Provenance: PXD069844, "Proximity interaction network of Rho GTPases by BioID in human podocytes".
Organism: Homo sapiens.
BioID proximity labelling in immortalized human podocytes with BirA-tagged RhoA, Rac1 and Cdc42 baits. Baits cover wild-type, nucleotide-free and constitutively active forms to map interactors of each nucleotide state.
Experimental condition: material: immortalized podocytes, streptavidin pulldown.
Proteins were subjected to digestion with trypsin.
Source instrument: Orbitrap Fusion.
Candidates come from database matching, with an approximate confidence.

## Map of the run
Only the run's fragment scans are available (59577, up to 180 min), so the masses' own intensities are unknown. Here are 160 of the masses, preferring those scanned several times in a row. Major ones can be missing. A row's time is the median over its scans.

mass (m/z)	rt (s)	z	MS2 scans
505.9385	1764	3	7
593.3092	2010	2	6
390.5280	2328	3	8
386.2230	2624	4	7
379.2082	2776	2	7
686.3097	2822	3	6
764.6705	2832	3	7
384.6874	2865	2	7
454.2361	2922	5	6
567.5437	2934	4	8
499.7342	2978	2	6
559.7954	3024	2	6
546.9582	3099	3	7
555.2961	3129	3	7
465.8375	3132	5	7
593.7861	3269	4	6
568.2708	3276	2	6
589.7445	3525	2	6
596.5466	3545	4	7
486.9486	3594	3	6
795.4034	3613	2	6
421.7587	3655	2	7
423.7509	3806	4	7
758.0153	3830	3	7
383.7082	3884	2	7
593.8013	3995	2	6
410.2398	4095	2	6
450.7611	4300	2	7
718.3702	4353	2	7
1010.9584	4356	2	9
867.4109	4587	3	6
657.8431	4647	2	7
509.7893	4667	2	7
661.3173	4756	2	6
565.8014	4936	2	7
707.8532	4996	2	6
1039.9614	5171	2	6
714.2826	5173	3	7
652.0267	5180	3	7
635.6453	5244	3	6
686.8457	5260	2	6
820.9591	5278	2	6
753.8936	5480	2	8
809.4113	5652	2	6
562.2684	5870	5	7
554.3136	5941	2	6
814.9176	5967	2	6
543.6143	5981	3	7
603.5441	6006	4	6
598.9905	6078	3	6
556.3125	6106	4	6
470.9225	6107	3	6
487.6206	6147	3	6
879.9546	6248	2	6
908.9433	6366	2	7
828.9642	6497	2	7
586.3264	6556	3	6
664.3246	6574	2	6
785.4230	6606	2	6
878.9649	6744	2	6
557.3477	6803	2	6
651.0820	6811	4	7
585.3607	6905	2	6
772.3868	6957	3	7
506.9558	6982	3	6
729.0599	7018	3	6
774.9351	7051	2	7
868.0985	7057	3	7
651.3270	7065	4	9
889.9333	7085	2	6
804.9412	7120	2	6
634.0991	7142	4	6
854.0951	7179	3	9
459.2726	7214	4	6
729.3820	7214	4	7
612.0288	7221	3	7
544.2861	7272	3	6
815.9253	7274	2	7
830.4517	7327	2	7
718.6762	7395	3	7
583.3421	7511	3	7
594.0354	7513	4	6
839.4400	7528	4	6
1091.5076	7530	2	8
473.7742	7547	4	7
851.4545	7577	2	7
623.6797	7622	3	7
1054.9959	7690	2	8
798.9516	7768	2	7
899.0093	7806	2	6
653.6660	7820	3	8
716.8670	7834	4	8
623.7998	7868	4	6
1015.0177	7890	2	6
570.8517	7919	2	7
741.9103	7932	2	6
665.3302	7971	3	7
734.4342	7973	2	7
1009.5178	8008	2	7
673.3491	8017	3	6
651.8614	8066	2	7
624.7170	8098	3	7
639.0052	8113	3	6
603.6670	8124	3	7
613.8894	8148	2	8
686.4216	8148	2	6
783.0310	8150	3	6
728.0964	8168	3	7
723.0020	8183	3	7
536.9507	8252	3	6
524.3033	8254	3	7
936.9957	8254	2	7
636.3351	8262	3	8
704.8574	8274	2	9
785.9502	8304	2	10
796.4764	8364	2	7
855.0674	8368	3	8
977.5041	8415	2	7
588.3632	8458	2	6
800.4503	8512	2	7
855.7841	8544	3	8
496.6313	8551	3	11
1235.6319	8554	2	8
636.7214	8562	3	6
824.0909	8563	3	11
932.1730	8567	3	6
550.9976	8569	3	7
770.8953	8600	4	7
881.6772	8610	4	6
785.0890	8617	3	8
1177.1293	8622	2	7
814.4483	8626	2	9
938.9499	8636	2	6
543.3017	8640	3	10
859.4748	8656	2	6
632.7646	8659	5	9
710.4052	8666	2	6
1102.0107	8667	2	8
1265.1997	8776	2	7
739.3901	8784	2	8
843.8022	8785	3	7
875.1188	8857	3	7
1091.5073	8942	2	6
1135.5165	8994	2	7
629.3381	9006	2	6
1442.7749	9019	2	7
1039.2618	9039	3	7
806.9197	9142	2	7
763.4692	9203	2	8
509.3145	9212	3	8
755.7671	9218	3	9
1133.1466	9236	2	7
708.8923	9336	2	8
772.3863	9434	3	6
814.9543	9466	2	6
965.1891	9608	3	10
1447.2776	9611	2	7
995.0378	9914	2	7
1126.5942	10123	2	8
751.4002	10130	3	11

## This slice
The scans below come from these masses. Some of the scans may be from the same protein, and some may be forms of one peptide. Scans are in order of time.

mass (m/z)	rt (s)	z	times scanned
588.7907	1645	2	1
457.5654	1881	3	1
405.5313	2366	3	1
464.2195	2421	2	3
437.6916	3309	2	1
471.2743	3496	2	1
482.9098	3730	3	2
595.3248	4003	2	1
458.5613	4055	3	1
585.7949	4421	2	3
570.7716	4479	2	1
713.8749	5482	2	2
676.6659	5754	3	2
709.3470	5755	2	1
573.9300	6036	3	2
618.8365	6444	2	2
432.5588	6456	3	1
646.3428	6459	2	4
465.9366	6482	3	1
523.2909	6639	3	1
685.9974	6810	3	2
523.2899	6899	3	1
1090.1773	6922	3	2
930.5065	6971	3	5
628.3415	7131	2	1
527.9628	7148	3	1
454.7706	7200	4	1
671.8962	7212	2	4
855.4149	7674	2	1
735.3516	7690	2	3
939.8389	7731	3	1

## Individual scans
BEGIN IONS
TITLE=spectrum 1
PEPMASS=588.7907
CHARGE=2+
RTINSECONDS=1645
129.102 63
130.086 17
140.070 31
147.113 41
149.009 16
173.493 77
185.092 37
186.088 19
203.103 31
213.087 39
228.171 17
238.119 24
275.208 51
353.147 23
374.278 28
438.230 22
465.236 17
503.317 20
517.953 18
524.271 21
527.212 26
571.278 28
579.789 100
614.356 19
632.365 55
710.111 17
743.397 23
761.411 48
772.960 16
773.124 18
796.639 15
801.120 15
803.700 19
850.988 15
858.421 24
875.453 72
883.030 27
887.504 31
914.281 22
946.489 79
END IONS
Peak identities: 129.10 [y1-H2O], 130.09 [y1-NH3], 147.11 [y1], 186.09 [AN internal], 203.10 [a2], 213.09 [b2-H2O], 228.17 [VK internal], 275.21 [y2], 374.28 [y3], 438.23 [y7++], 465.24 [y8-NH3++], 503.32 [y4], 524.27 [y9++], 527.21 [b5-H2O], 579.79 [precursor-H2O++], 614.36 [y5-H2O], 632.37 [y5], 743.40 [y6-H2O], 761.41 [y6], 858.42 [y7-NH3], 875.45 [y7], 946.49 [y8]
ID: ETANEEEVKK
Confidence: 0.99
Source protein: ATP-binding cassette sub-family E member 1 (ABCE1, P61221)

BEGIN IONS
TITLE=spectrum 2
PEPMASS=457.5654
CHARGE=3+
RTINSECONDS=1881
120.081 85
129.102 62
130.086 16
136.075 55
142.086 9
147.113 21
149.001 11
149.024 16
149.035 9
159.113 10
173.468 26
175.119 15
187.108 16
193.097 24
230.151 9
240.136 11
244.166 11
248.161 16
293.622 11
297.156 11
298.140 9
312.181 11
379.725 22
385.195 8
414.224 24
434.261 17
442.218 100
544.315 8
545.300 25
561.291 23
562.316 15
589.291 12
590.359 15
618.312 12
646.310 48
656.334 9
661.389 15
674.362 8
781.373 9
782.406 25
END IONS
Peak identities: 120.08 [immonium F], 129.10 [y1-H2O], 130.09 [y1-NH3], 136.08 [immonium Y], 147.11 [y1], 193.10 [b5++], 230.15 [y2-H2O], 248.16 [y2], 385.20 [b5], 414.22 [a6], 434.26 [y3], 442.22 [b6], 544.32 [y4-H2O], 545.30 [y4-NH3], 561.29 [a7], 562.32 [y4], 589.29 [b7], 618.31 [a8], 646.31 [b8], 782.41 [y6]
ID: RGGGGGFGYQK(+58.01)TK
Confidence: 0.75
Close rivals: something unlisted, probability 0.25
Source protein: ATP-dependent RNA helicase DDX18 (DDX18, Q9NVP1), if the peptide is right

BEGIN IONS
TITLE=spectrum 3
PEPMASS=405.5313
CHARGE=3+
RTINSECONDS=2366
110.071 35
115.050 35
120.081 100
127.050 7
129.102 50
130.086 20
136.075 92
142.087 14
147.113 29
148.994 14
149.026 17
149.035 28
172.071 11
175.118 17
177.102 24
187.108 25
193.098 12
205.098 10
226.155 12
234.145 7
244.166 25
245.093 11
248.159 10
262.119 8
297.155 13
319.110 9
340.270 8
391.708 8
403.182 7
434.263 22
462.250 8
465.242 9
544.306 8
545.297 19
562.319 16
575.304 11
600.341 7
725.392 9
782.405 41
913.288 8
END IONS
Peak identities: 115.05 [b2], 120.08 [immonium F], 129.10 [y1-H2O], 130.09 [y1-NH3], 136.08 [immonium Y], 147.11 [y1], 172.07 [b3], 177.10 [GF-CO internal], 205.10 [GF internal], 248.16 [y2], 262.12 [GGF internal], 391.71 [y6++], 434.26 [y3], 465.24 [y7++], 544.31 [y4-H2O], 545.30 [y4-NH3], 562.32 [y4], 725.39 [y5], 782.41 [y6]
ID: GGGGGFGYQK(+58.01)TK
Confidence: 0.75
Close rivals: something unlisted, probability 0.25
Source protein: ATP-dependent RNA helicase DDX18 (DDX18, Q9NVP1), if the peptide is right

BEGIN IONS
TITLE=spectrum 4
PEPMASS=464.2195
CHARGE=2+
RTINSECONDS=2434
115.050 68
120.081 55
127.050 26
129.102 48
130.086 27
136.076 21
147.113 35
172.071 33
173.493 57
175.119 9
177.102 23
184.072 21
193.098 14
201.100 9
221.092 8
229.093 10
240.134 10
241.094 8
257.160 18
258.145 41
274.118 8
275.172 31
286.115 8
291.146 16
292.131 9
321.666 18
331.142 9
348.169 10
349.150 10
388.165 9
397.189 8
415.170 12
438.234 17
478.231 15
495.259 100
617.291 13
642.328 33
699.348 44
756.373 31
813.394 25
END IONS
Peak identities: 115.05 [b2], 120.08 [immonium F], 129.10 [y1-H2O], 130.09 [y1-NH3], 136.08 [immonium Y], 147.11 [y1], 172.07 [b3], 193.10 [GY-CO internal], 201.10 [a4], 221.09 [GY internal], 229.09 [b4], 257.16 [y2-H2O], 258.15 [y2-NH3], 275.17 [y2], 286.12 [b5], 292.13 [YQ internal], 321.67 [y5++], 349.15 [GYQ internal], 415.17 [b6-H2O], 438.23 [y3], 478.23 [y4-NH3], 495.26 [y4], 642.33 [y5], 699.35 [y6], 756.37 [y7], 813.39 [y8]
ID: GGGGGFGYQK
Confidence: 0.99
Source protein: ATP-dependent RNA helicase DDX18 (DDX18, Q9NVP1)

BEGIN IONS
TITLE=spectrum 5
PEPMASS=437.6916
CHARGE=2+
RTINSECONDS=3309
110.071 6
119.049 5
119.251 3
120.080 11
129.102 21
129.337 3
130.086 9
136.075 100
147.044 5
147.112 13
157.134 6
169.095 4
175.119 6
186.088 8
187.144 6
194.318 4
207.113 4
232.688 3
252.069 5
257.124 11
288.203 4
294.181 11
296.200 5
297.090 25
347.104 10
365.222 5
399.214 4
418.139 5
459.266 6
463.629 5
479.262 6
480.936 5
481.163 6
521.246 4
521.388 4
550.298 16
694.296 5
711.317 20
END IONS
Peak identities: 120.08 [immonium F], 129.10 [y1-H2O], 130.09 [y1-NH3], 136.08 [immonium Y], 147.11 [y1], 186.09 [AN internal], 257.12 [ANA internal], 294.18 [y2], 297.09 [a2], 347.10 [C(+58.01)AN internal], 365.22 [y3], 418.14 [C(+58.01)ANA internal], 479.26 [y4], 550.30 [y5], 694.30 [y6-NH3], 711.32 [y6]
ID: YC(+58.01)ANAFK
Confidence: 0.99
Source protein: ATP-binding cassette sub-family E member 1 (ABCE1, P61221)

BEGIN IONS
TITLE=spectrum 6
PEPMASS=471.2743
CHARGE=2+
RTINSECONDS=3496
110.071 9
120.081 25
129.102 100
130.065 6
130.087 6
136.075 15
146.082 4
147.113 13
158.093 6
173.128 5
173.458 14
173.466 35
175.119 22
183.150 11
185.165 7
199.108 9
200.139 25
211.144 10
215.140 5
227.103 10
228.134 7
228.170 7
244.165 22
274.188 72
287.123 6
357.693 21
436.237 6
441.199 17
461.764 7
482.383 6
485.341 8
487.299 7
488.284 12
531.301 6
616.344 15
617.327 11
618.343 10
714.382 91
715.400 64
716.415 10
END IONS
Peak identities: 158.09 [y1-NH3], 175.12 [y1], 211.14 [b2-NH3], 228.17 [b2], 274.19 [y2], 357.69 [y6++], 441.20 [PEVD internal], 488.28 [y4], 617.33 [y5], 714.38 [y6]
ID: KVPEVDVR
Confidence: 0.99
Source protein: Neuroblast differentiation-associated protein AHNAK (AHNAK, Q09666)

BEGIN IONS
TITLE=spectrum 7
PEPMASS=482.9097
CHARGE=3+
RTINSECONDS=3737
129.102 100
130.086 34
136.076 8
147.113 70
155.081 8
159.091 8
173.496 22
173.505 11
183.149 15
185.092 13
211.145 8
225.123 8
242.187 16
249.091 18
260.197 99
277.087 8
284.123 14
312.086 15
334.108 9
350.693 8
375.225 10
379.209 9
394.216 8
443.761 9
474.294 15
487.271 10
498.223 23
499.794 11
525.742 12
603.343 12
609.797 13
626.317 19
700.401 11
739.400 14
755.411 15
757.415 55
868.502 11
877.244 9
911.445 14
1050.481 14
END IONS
Peak identities: 129.10 [y1-H2O], 130.09 [y1-NH3], 147.11 [y1], 155.08 [GP internal], 242.19 [y2-H2O], 249.09 [a2], 260.20 [y2], 277.09 [b2], 284.12 [GPE internal], 334.11 [b3], 350.69 [y6++], 375.23 [y3], 379.21 [y7++], 474.29 [y4], 498.22 [b5-CH4SO], 499.79 [y9++], 603.34 [y5], 626.32 [b6-CH4SO], 700.40 [y6], 739.40 [y7-H2O], 757.42 [y7]
ID: M(+15.99)EGDLKGPEVDIK
Confidence: 0.99
Source protein: Neuroblast differentiation-associated protein AHNAK (AHNAK, Q09666)

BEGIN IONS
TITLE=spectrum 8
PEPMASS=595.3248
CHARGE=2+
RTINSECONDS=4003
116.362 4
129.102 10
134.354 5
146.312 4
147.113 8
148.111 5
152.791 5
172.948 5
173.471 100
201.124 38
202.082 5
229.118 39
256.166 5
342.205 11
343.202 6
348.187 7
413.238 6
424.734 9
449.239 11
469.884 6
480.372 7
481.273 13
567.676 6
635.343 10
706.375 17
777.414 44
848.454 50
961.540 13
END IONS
Peak identities: 129.10 [y1-H2O], 147.11 [y1], 201.12 [a2], 202.08 [GSG internal], 229.12 [b2], 256.17 [LAA internal], 342.21 [b3], 348.19 [y4], 413.24 [b4], 424.73 [y9++], 449.24 [y5], 481.27 [y10++], 635.34 [y6], 706.38 [y7], 777.41 [y8], 848.45 [y9], 961.54 [y10]
ID: DLLAAAK(+58.01)TGSGK
Confidence: 0.75
Close rivals: something unlisted, probability 0.25
Source protein: ATP-dependent RNA helicase DDX18 (DDX18, Q9NVP1), if the peptide is right

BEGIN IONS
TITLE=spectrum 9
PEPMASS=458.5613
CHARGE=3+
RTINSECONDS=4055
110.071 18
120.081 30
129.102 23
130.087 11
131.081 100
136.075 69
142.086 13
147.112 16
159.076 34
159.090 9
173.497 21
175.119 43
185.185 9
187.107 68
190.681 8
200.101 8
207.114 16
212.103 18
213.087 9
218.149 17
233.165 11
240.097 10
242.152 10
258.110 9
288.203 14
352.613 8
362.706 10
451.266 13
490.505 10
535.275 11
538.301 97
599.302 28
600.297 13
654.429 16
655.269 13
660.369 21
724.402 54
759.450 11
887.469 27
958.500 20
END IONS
Peak identities: 131.08 [a2], 136.08 [immonium Y], 159.08 [b2], 175.12 [y1], 200.10 [AQ internal], 240.10 [QE-H2O internal], 258.11 [QE internal], 288.20 [y2], 362.71 [y5++], 451.27 [y3], 535.28 [y8-H2O++], 538.30 [y4], 599.30 [y9-H2O++], 724.40 [y5], 887.47 [y6], 958.50 [y7]
ID: SAQEAYK(+58.01)SYIR
Confidence: 0.75
Close rivals: something unlisted, probability 0.25
Source protein: ATP-dependent RNA helicase DDX18 (DDX18, Q9NVP1), if the peptide is right

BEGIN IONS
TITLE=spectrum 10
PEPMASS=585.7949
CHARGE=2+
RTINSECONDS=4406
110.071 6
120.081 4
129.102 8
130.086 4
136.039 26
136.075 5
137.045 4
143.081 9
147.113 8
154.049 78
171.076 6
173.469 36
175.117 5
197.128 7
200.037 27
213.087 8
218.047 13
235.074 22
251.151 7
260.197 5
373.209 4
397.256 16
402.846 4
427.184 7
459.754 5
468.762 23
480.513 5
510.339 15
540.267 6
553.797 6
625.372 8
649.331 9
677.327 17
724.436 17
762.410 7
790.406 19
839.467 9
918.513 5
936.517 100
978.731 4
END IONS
Peak identities: 110.07 [immonium H], 129.10 [y1-H2O], 130.09 [y1-NH3], 147.11 [y1], 171.08 [b2-CH4SO], 213.09 [PD internal], 235.07 [b2], 251.15 [LH internal], 260.20 [y2], 397.26 [y3], 427.18 [PDVD internal], 459.75 [y8-H2O++], 468.76 [y8++], 510.34 [y4], 540.27 [PDVDL internal], 553.80 [precursor-CH4SO++], 625.37 [y5], 677.33 [PDVDLH internal], 724.44 [y6], 839.47 [y7], 918.51 [y8-H2O], 936.52 [y8]
ID: SM(+15.99)PDVDLHLK
Confidence: 0.99
Source protein: Neuroblast differentiation-associated protein AHNAK (AHNAK, Q09666)

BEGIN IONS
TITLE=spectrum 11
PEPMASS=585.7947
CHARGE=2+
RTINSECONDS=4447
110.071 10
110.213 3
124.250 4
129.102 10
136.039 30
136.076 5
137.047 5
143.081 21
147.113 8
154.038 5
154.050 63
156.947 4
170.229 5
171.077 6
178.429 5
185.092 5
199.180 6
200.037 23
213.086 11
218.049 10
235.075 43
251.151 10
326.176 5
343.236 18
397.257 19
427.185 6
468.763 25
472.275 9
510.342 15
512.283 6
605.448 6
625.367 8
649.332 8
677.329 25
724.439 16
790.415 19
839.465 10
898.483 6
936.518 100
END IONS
Same precursor as scan 10. The peaks in common include scan 10's y1, y3, y4, y5, y6, y7, y8 and y8++.
Peak identities: 110.07 [immonium H], 129.10 [y1-H2O], 147.11 [y1], 171.08 [b2-CH4SO], 185.09 [PD-CO internal], 213.09 [PD internal], 235.08 [b2], 251.15 [LH internal], 397.26 [y3], 427.19 [PDVD internal], 468.76 [y8++], 510.34 [y4], 625.37 [y5], 677.33 [PDVDLH internal], 724.44 [y6], 839.47 [y7], 936.52 [y8]
ID: SM(+15.99)PDVDLHLK
Confidence: 0.99
Source protein: Neuroblast differentiation-associated protein AHNAK (AHNAK, Q09666)

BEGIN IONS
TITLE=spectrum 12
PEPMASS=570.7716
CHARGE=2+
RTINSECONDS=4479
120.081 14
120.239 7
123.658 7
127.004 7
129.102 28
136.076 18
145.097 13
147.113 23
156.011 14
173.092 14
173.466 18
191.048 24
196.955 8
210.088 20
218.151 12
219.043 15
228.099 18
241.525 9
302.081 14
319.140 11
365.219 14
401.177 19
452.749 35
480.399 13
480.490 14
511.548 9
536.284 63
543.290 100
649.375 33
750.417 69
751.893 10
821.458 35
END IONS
Peak identities: 120.08 [immonium F], 129.10 [y1-H2O], 145.10 [TA-CO internal], 147.11 [y1], 173.09 [TA internal], 191.05 [a2], 218.15 [y2], 219.04 [b2], 302.08 [b3-H2O], 319.14 [GNF internal], 365.22 [y3], 452.75 [y9-H2O++], 536.28 [y5], 649.38 [y6], 750.42 [y7], 821.46 [y8]
ID: GC(+58.01)TATLGNFAK
Confidence: 0.99
Source protein: Small ribosomal subunit protein uS5 (RPS2, P15880)

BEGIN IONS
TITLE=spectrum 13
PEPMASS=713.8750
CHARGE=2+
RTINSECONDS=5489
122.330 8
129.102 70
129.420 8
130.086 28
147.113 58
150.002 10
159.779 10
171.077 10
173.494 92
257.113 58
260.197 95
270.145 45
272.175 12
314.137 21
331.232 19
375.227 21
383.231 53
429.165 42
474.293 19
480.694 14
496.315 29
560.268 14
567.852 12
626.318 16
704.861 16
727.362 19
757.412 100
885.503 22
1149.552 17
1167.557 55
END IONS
Peak identities: 129.10 [y1-H2O], 130.09 [y1-NH3], 147.11 [y1], 257.11 [b2], 260.20 [y2], 314.14 [b3], 375.23 [y3], 429.17 [b4], 474.29 [y4], 704.86 [precursor-H2O++], 727.36 [b7], 757.41 [y7], 885.50 [y8], 1149.55 [b11-H2O], 1167.56 [b11]
ID: (+27.99)-VEGDLKGPEVDIK
Confidence: 0.45
Close rivals: (+27.99)-VEGDLKGPEVDLK, probability 0.45
The I/L forms fit the peaks equally well.
Source protein: Neuroblast differentiation-associated protein AHNAK (AHNAK, Q09666)

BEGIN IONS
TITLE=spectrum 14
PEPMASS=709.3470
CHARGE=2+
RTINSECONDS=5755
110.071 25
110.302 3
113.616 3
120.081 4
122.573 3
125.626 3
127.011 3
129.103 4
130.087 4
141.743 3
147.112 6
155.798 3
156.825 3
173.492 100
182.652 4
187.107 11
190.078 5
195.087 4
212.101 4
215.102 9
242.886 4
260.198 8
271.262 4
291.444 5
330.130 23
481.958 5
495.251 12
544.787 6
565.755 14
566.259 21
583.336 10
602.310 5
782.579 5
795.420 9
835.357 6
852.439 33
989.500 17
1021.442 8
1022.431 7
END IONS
Peak identities: 110.07 [immonium H], 129.10 [y1-H2O], 130.09 [y1-NH3], 147.11 [y1], 187.11 [a2], 195.09 [HG internal], 215.10 [b2], 260.20 [y2], 330.13 [b3], 495.25 [y8++], 544.79 [y9++], 566.26 [b5], 583.34 [y4], 795.42 [y6], 835.36 [b8], 852.44 [y7], 989.50 [y8], 1021.44 [b9]
ID: DVDVHGPDWHLK
Confidence: 0.99
Source protein: Neuroblast differentiation-associated protein AHNAK (AHNAK, Q09666)

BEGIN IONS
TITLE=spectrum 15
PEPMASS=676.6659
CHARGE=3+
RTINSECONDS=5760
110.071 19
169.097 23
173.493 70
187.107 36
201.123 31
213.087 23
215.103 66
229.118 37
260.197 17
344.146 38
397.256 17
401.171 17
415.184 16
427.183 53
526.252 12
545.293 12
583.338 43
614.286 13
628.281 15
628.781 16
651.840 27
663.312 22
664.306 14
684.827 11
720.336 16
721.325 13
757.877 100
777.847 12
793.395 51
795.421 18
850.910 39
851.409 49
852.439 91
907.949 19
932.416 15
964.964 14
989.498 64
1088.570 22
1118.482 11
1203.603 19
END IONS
Against scan 14, the neutral mass is about 610.30 Da heavier. The peaks in common include that scan's y2, y4, y6, y7 and y8.
Peak identities: 110.07 [immonium H], 169.10 [AP internal], 187.11 [a2], 201.12 [DI-CO internal], 213.09 [PD internal], 215.10 [b2], 229.12 [DI internal], 260.20 [y2], 344.15 [DID internal], 397.26 [y3], 415.18 [DIDA internal], 427.18 [PDVD internal], 526.25 [PDVDV internal], 583.34 [y4], 651.84 [y11++], 663.31 [PDVDVH internal], 757.88 [y13++], 793.40 [y14++], 795.42 [y6], 850.91 [y15++], 851.41 [y15++ isotope], 852.44 [y7], 964.96 [y17++], 989.50 [y8], 1088.57 [y9], 1203.60 [y10]
ID: VDIDAPDVDVHGPDWHLK
Confidence: 0.99
Source protein: Neuroblast differentiation-associated protein AHNAK (AHNAK, Q09666)

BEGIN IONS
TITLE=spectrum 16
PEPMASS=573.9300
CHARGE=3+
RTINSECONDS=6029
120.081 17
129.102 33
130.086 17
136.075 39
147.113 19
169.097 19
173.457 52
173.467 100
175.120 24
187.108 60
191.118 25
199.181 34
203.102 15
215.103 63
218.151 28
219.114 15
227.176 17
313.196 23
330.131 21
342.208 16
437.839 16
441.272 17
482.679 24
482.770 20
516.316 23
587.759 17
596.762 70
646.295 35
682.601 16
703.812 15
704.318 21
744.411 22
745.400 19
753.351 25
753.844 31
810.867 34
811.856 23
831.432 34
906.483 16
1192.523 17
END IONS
Peak identities: 129.10 [y1-H2O], 130.09 [y1-NH3], 147.11 [y1], 187.11 [a2], 215.10 [b2], 218.15 [y2], 330.13 [DVD internal], 587.76 [y11-H2O++], 596.76 [y11++], 646.30 [y12++], 703.81 [y13++], 704.32 [y13++ isotope], 753.35 [y14++], 810.87 [y15++], 1192.52 [y11]
ID: VDVDVPDVNIEGPDAK + a calcium ion in place of two protons (+37.947 Da) (site open)
Confidence: 0.40
Close rivals: something unlisted, probability 0.60
Source protein: Neuroblast differentiation-associated protein AHNAK (AHNAK, Q09666), if the peptide is right

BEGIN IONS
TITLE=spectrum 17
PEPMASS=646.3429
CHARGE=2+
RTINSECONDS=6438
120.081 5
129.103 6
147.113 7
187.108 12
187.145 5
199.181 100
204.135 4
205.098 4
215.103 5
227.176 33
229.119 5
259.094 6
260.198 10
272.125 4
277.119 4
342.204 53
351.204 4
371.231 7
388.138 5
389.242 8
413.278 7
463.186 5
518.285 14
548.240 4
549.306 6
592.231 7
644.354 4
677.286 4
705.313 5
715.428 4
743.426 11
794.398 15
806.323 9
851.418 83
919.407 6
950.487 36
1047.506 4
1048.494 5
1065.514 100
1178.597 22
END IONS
Peak identities: 120.08 [immonium F], 129.10 [y1-H2O], 147.11 [y1], 187.11 [DV-CO internal], 199.18 [a2], 205.10 [GF internal], 215.10 [DV internal], 227.18 [b2], 229.12 [LD internal], 259.09 [EE internal], 260.20 [y2], 272.13 [DVG internal], 277.12 [FE internal], 342.20 [b3], 371.23 [y3-H2O], 388.14 [EEE internal], 389.24 [y3], 463.19 [GFEE internal], 518.29 [y4], 794.40 [y6], 851.42 [y7], 950.49 [y8], 1047.51 [y9-H2O], 1048.49 [y9-NH3], 1065.51 [y9], 1178.60 [y10]
ID: ILDVGFEEELK
Confidence: 0.99
Source protein: ATP-dependent RNA helicase DDX18 (DDX18, Q9NVP1)

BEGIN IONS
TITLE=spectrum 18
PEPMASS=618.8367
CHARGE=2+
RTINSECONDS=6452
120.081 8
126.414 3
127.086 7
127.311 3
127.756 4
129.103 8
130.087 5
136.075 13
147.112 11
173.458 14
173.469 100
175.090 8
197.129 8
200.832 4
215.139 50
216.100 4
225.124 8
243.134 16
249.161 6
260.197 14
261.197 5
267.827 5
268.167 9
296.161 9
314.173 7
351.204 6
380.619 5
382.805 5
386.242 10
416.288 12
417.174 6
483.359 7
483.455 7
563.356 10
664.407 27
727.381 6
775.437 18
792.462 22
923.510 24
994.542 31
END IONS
Peak identities: 120.08 [immonium F], 129.10 [y1-H2O], 130.09 [y1-NH3], 147.11 [y1], 215.14 [a2], 225.12 [b2-H2O], 243.13 [b2], 260.20 [y2], 296.16 [b3-H2O], 314.17 [b3], 416.29 [y4], 563.36 [y5], 664.41 [y6], 775.44 [y7-NH3], 792.46 [y7], 923.51 [y8], 994.54 [y9]
ID: ELAMQTFGVLK
Confidence: 0.99
Source protein: ATP-dependent RNA helicase DDX18 (DDX18, Q9NVP1)

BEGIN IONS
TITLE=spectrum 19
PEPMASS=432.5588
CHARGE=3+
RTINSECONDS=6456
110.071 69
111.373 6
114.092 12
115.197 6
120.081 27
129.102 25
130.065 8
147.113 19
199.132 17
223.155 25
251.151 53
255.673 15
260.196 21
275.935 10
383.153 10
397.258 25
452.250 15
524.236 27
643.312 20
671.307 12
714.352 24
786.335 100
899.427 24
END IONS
Relative to scan 10, this peptide measures about 125.08 Da heavier. Recurring here: scan 10's y1, y2 and y3.
Peak identities: 110.07 [immonium H], 114.09 [a1], 129.10 [y1-H2O], 147.11 [y1], 199.13 [y3++], 223.16 [LH-CO internal], 251.15 [LH internal], 255.67 [y4++], 260.20 [y2], 397.26 [y3], 643.31 [a6], 671.31 [b6], 786.34 [b7], 899.43 [b8]
ID: (+27.99)-ISMPDVDLHLK
Confidence: 0.80
Close rivals: IS(+27.99)MPDVDLHLK, probability 0.10
Too few site-determining ions to place the modification firmly.
Source protein: Neuroblast differentiation-associated protein AHNAK (AHNAK, Q09666)

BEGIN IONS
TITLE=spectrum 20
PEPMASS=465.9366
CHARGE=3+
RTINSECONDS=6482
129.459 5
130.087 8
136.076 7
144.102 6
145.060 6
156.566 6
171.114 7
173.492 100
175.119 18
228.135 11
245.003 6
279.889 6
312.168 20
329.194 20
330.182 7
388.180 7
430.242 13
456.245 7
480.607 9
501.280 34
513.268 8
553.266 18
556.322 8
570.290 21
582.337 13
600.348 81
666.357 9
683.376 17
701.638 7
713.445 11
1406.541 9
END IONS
Peak identities: 171.11 [b2], 175.12 [y1], 228.14 [IN internal], 312.17 [y3-NH3], 329.19 [y3], 430.24 [y4], 456.25 [b5], 501.28 [y5], 553.27 [b6-NH3], 570.29 [b6], 582.34 [y6-H2O], 600.35 [y6], 683.38 [b7]
ID: LGN(+0.98)GINIIVATPGR
Confidence: 0.95
Source protein: ATP-dependent RNA helicase DDX18 (DDX18, Q9NVP1)

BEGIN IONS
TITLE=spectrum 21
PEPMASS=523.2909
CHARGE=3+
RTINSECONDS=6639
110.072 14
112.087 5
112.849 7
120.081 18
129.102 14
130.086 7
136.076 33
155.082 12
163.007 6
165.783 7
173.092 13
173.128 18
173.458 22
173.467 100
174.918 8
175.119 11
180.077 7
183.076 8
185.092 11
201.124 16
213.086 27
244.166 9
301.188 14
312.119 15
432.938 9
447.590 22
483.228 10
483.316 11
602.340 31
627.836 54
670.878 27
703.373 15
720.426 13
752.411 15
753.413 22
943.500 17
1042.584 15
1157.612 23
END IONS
Peak identities: 129.10 [y1-H2O], 130.09 [y1-NH3], 173.13 [a2], 201.12 [b2], 244.17 [y2], 301.19 [y3], 627.84 [y11++], 943.50 [y8], 1042.58 [y9], 1157.61 [y10]
ID: ISIPDVDLDLK(+58.01)GPK
Confidence: 0.70
Close rivals: something unlisted, probability 0.30
Source protein: Neuroblast differentiation-associated protein AHNAK (AHNAK, Q09666), if the peptide is right

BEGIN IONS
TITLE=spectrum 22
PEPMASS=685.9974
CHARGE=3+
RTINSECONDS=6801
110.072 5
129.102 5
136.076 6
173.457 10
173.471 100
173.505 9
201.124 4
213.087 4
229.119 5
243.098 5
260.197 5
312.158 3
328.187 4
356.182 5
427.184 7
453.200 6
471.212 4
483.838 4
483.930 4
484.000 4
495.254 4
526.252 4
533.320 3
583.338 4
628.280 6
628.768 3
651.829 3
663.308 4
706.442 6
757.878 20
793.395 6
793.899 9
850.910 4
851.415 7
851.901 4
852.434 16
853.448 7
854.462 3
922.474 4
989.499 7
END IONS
Against scan 15, this peptide measures about 27.99 Da heavier. The peaks in common include scan 15's y2, y4, y7, y8, y11++, y13++, y14++ and y15++. Moved by the same mass: scan 15's b2 to 243.10.
Peak identities: 110.07 [immonium H], 129.10 [y1-H2O], 243.10 [b2], 260.20 [y2], 312.16 [PDV internal], 328.19 [a3], 356.18 [b3], 427.18 [PDVD internal], 453.20 [b4-H2O], 471.21 [b4], 495.25 [y8++], 526.25 [PDVDV internal], 583.34 [y4], 651.83 [y11++], 663.31 [PDVDVH internal], 757.88 [y13++], 793.40 [y14++], 793.90 [y14++ isotope], 850.91 [y15++], 851.42 [y15++ isotope], 852.43 [y7], 989.50 [y8]
ID: (+27.99)-VDIDAPDVDVHGPDWHLK
Confidence: 0.80
Close rivals: something unlisted, probability 0.20
Source protein: Neuroblast differentiation-associated protein AHNAK (AHNAK, Q09666), if the peptide is right

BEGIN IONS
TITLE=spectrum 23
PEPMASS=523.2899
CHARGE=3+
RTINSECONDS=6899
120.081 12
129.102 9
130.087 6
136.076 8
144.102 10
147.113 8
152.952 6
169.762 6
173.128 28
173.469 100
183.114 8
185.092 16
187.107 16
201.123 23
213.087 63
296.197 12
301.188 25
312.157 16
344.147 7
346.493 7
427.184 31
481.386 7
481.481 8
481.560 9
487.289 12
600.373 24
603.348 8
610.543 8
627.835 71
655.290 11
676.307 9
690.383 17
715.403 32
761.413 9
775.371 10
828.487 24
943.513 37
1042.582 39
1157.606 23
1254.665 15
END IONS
Peak identities: 129.10 [y1-H2O], 130.09 [y1-NH3], 147.11 [y1], 173.13 [a2], 183.11 [b2-H2O], 185.09 [PD-CO internal], 201.12 [b2], 213.09 [PD internal], 296.20 [b3-H2O], 301.19 [y3], 312.16 [PDV internal], 344.15 [DLD internal], 427.18 [PDVD internal], 487.29 [y4], 600.37 [y5], 627.84 [y11++], 715.40 [y6], 828.49 [y7], 943.51 [y8], 1042.58 [y9], 1157.61 [y10], 1254.67 [y11]
ID: ISIPDVDLDLK(+58.01)GPK
Confidence: 0.75
Close rivals: something unlisted, probability 0.25
Source protein: Neuroblast differentiation-associated protein AHNAK (AHNAK, Q09666), if the peptide is right

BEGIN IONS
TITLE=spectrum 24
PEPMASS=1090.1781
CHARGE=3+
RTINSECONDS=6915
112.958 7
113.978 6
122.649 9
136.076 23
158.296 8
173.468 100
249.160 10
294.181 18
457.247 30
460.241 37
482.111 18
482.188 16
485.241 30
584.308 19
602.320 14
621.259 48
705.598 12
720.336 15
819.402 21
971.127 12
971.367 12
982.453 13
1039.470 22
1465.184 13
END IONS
Peak identities: 136.08 [immonium Y], 460.24 [y4], 485.24 [b4-H2O], 584.31 [b5-H2O], 602.32 [b5], 621.26 [y5], 720.34 [y6], 819.40 [y7], 982.45 [y8], 1039.47 [y9], 1465.18 [y27++]
ID: EPLYVGVDDDKANATVDGLEQGYVVC(+58.01)PSEK
Confidence: 0.90
Source protein: ATP-dependent RNA helicase DDX18 (DDX18, Q9NVP1)

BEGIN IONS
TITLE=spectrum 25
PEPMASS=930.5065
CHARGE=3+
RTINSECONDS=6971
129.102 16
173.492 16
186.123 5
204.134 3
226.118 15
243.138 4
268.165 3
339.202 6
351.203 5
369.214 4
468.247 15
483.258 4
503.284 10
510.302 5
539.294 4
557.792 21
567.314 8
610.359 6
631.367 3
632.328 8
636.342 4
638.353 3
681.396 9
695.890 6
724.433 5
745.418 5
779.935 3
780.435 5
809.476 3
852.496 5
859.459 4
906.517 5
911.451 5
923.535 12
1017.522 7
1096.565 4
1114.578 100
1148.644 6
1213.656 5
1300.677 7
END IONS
Peak identities: 129.10 [y1-H2O], 186.12 [y2-H2O], 204.13 [y2], 226.12 [b3-NH3], 243.14 [y5-H2O++], 268.17 [PGL internal], 339.20 [PQL internal], 369.21 [PGLT internal], 468.25 [PQLE internal], 483.26 [PSANI internal], 503.28 [y5], 510.30 [b6], 557.79 [y11++], 567.31 [PQLEV internal], 610.36 [PGLTIQ internal], 631.37 [b13++], 632.33 [y6], 695.89 [b14++], 724.43 [b8], 745.42 [y7], 779.94 [b16-H2O++], 780.44 [b16-NH3++], 852.50 [b9], 859.46 [y8], 906.52 [b10-NH3], 923.54 [b10], 1017.52 [y10], 1096.57 [y11-H2O], 1114.58 [y11], 1148.64 [b12], 1213.66 [y12], 1300.68 [y13]
ID: GGKPGLTIQAPQLEVSVPSANIEGLEGK
Confidence: 0.99
Source protein: Neuroblast differentiation-associated protein AHNAK (AHNAK, Q09666)

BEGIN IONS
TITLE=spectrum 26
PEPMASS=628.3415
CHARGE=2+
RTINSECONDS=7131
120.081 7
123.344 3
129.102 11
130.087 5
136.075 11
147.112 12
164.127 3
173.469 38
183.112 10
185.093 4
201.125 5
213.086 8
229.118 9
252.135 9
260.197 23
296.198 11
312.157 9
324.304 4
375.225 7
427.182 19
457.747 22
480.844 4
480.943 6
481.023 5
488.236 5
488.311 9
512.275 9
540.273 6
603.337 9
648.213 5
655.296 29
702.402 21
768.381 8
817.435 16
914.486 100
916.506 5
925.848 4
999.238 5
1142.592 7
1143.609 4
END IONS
Peak identities: 129.10 [y1-H2O], 130.09 [y1-NH3], 147.11 [y1], 185.09 [PD-CO internal], 201.13 [a2], 213.09 [PD internal], 229.12 [b2], 260.20 [y2], 312.16 [PDV internal], 375.23 [y3], 427.18 [PDVD internal], 457.75 [y8++], 488.31 [y4], 603.34 [y5], 655.30 [PDVDLD internal], 702.40 [y6], 768.38 [b7], 817.44 [y7], 914.49 [y8], 1142.59 [y10]
ID: IS(+27.99)IPDVDLDLK
Confidence: 0.50
Close rivals: (+27.99)-ISIPDVDLDLK, probability 0.30; something unlisted, probability 0.20
Too few site-determining ions to place the modification firmly.
Source protein: Neuroblast differentiation-associated protein AHNAK (AHNAK, Q09666), if the peptide is right

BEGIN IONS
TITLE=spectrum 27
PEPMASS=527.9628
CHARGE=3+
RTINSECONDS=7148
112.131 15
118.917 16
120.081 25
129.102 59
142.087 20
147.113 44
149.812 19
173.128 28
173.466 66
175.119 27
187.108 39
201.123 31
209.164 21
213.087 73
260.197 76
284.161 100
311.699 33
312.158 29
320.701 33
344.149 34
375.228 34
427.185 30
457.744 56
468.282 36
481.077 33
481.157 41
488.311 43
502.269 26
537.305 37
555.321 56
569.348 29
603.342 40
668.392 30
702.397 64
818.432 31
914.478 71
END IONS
Peak identities: 129.10 [y1-H2O], 147.11 [y1], 173.13 [IS-CO internal], 201.12 [IS internal], 213.09 [PD internal], 260.20 [y2], 284.16 [PK(+58.01) internal], 312.16 [PDV internal], 375.23 [y3], 427.19 [PDVD internal], 457.74 [y8++], 468.28 [b4], 488.31 [y4], 537.31 [b5-H2O], 555.32 [b5], 603.34 [y5], 668.39 [b6], 702.40 [y6], 914.48 [y8]
ID: APK(+58.01)ISIPDVDLDLK
Confidence: 0.70
Close rivals: something unlisted, probability 0.30
Source protein: Neuroblast differentiation-associated protein AHNAK (AHNAK, Q09666), if the peptide is right

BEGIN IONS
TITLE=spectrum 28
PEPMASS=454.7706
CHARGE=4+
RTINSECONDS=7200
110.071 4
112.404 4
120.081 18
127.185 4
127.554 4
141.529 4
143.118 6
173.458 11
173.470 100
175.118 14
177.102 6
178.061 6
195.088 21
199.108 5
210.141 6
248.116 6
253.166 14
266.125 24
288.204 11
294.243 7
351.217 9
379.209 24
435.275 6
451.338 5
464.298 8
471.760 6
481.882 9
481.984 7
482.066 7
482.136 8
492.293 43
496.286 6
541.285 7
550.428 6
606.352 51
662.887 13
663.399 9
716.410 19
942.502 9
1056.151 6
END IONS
Peak identities: 110.07 [immonium H], 120.08 [immonium F], 175.12 [y1], 195.09 [b2], 248.12 [b3-H2O], 266.13 [b3], 288.20 [y2], 351.22 [a4], 379.21 [b4], 435.28 [y3], 464.30 [a5], 471.76 [y8++], 492.29 [b5], 496.29 [LRPE internal], 541.29 [y9-NH3++], 606.35 [b11++], 662.89 [b12++], 716.41 [y6], 942.50 [y8]
ID: GHALLILRPEE(-18.01)LGFLR
Confidence: 0.80
Close rivals: GHALLILRPE(-18.01)ELGFLR, probability 0.10; something unlisted, probability 0.10
Too few site-determining ions to place the modification firmly.
Source protein: ATP-dependent RNA helicase DDX18 (DDX18, Q9NVP1)

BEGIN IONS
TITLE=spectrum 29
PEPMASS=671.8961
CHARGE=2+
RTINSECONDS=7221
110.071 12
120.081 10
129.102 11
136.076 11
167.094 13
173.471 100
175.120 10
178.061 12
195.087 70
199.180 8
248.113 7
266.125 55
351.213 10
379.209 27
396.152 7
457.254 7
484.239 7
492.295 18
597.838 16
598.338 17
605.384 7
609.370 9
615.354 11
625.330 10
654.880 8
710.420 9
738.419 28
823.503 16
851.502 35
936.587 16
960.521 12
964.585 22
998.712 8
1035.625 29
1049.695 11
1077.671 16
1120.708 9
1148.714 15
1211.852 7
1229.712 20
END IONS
Peak identities: 120.08 [immonium F], 175.12 [y1], 199.18 [a2], 492.30 [y4], 605.38 [y5], 609.37 [b5], 615.35 [y10++], 710.42 [a6], 738.42 [b6], 823.50 [a7], 851.50 [b7], 960.52 [y8], 1229.71 [y10]
ID: ILRPEELGFLR
Confidence: 0.99
Source protein: ATP-dependent RNA helicase DDX18 (DDX18, Q9NVP1)

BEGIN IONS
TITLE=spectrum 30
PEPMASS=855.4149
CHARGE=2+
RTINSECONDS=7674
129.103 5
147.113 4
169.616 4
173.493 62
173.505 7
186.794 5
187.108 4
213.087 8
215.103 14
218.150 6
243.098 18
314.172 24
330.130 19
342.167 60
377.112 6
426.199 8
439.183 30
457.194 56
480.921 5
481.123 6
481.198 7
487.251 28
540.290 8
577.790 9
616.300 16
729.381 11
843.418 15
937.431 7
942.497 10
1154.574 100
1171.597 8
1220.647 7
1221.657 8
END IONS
Peak identities: 129.10 [y1-H2O], 147.11 [y1], 213.09 [PD internal], 215.10 [a2], 218.15 [y2], 243.10 [b2], 314.17 [a3], 330.13 [DVD internal], 342.17 [b3], 426.20 [PDVN internal], 439.18 [b4-H2O], 457.19 [b4], 487.25 [y5], 577.79 [y11++], 616.30 [y6], 729.38 [y7], 843.42 [y8], 942.50 [y9], 1154.57 [y11]
ID: (+27.99)-VDVDVPDVNIEGPDAK
Confidence: 0.85
Close rivals: something unlisted, probability 0.15
Source protein: Neuroblast differentiation-associated protein AHNAK (AHNAK, Q09666)

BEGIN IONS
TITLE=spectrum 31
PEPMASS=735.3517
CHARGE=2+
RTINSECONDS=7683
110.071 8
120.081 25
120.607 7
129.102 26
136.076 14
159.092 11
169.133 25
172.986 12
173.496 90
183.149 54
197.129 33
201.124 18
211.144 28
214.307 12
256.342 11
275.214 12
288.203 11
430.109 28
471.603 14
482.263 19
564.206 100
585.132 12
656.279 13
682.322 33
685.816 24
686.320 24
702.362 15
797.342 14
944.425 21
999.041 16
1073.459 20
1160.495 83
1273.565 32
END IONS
Peak identities: 120.08 [immonium F], 129.10 [y1-H2O], 159.09 [immonium W], 169.13 [a2], 197.13 [b2], 564.21 [DFS(+27.99)W internal], 682.32 [y5], 685.82 [y11++], 686.32 [y11++ isotope], 797.34 [y6], 944.43 [y7], 1073.46 [y8], 1160.50 [y9], 1273.57 [y10]
ID: VPLSEFDFS(+27.99)WSK
Confidence: 0.45
Close rivals: VPLSEFDFSWS(+27.99)K, probability 0.45
Too few site-determining ions to place the modification firmly.
Source protein: ATP-dependent RNA helicase DDX18 (DDX18, Q9NVP1)

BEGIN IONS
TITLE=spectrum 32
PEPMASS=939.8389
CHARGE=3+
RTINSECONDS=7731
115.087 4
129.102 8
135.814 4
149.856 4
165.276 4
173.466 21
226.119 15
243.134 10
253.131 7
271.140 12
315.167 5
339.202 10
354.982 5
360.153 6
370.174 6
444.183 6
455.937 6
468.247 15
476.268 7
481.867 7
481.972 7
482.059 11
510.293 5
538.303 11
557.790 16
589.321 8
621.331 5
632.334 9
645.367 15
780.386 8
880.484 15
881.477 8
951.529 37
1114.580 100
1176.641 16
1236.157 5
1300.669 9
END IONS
Peak identities: 129.10 [y1-H2O], 226.12 [PQ internal], 243.13 [LE internal], 253.13 [b3-H2O], 271.14 [b3], 315.17 [y3-H2O], 339.20 [PQL internal], 370.17 [PSAN internal], 468.25 [PQLE internal], 476.27 [b10++], 538.30 [b6], 557.79 [y11++], 621.33 [b7-H2O], 632.33 [y6], 645.37 [b13++], 880.48 [b9], 951.53 [b10], 1114.58 [y11], 1176.64 [b12], 1300.67 [y13]
ID: (+27.99)-GGKPGLTIQAPQLEVSVPSANIEGLEGK
Confidence: 0.40
Close rivals: something unlisted, probability 0.60
Source protein: Neuroblast differentiation-associated protein AHNAK (AHNAK, Q09666), if the peptide is right

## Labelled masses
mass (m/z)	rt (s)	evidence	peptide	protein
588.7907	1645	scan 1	ETANEEEVKK	ABCE1
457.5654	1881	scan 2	RGGGGGFGYQK(+58.01)TK (uncertain)	DDX18, if the peptide is right
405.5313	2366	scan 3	GGGGGFGYQK(+58.01)TK (uncertain)	DDX18, if the peptide is right
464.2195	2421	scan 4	GGGGGFGYQK	DDX18
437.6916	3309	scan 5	YC(+58.01)ANAFK	ABCE1
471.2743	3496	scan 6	KVPEVDVR	AHNAK
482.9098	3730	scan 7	M(+15.99)EGDLKGPEVDIK	AHNAK
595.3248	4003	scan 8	DLLAAAK(+58.01)TGSGK (uncertain)	DDX18, if the peptide is right
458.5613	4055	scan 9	SAQEAYK(+58.01)SYIR (uncertain)	DDX18, if the peptide is right
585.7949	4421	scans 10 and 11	SM(+15.99)PDVDLHLK	AHNAK
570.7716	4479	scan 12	GC(+58.01)TATLGNFAK	RPS2
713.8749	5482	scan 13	(+27.99)-VEGDLKGPEVDIK (I or L uncertain)	AHNAK
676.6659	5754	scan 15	VDIDAPDVDVHGPDWHLK	AHNAK
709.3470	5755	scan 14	DVDVHGPDWHLK	AHNAK
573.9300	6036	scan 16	VDVDVPDVNIEGPDAK with a calcium ion in place of two protons (+37.947 Da) (unlocalised) (only a guess)	AHNAK, if the peptide is right
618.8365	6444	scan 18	ELAMQTFGVLK	DDX18
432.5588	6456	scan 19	(+27.99)-ISMPDVDLHLK (site uncertain)	AHNAK
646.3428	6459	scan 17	ILDVGFEEELK	DDX18
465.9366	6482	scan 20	LGN(+0.98)GINIIVATPGR	DDX18
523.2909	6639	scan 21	ISIPDVDLDLK(+58.01)GPK (uncertain)	AHNAK, if the peptide is right
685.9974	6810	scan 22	(+27.99)-VDIDAPDVDVHGPDWHLK (uncertain)	AHNAK, if the peptide is right
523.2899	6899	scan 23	ISIPDVDLDLK(+58.01)GPK (uncertain)	AHNAK, if the peptide is right
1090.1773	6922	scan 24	EPLYVGVDDDKANATVDGLEQGYVVC(+58.01)PSEK	DDX18
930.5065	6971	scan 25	GGKPGLTIQAPQLEVSVPSANIEGLEGK	AHNAK
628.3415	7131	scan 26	IS(+27.99)IPDVDLDLK (only a guess)	AHNAK, if the peptide is right
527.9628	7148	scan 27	APK(+58.01)ISIPDVDLDLK (uncertain)	AHNAK, if the peptide is right
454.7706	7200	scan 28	GHALLILRPEE(-18.01)LGFLR (site uncertain)	DDX18
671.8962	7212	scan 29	ILRPEELGFLR	DDX18
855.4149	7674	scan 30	(+27.99)-VDVDVPDVNIEGPDAK	AHNAK
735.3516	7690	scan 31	VPLSEFDFS(+27.99)WSK (site uncertain)	DDX18
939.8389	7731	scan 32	(+27.99)-GGKPGLTIQAPQLEVSVPSANIEGLEGK (only a guess)	AHNAK, if the peptide is right

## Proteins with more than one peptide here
- Scans 1 and 5: 2 peptides of ATP-binding cassette sub-family E member 1 (ABCE1, P61221). These scans cover residues 87-93 and 335-344 of its 599 residues.
- Scans 4, 17, 18, 20, 24, 28, 29 and 31: 8 peptides of ATP-dependent RNA helicase DDX18 (DDX18, Q9NVP1). These scans cover residues 262-272, 298-311, 338-348, 382-411, 524-539, 546-557 and 636-645 of its 670 residues. Scans 2, 3, 8 and 9 may belong here too.
- Scans 6, 7, 10, 11, 13, 14, 15, 19, 25 and 30: 9 peptides of Neuroblast differentiation-associated protein AHNAK (AHNAK, Q09666). These scans cover residues 342-369, 599-606, 731-748, 818-828, 2604-2616, 3186-3201 and 3770-3782 of its 5890 residues. Scans 16, 21, 22, 23, 26, 27 and 32 may belong here too.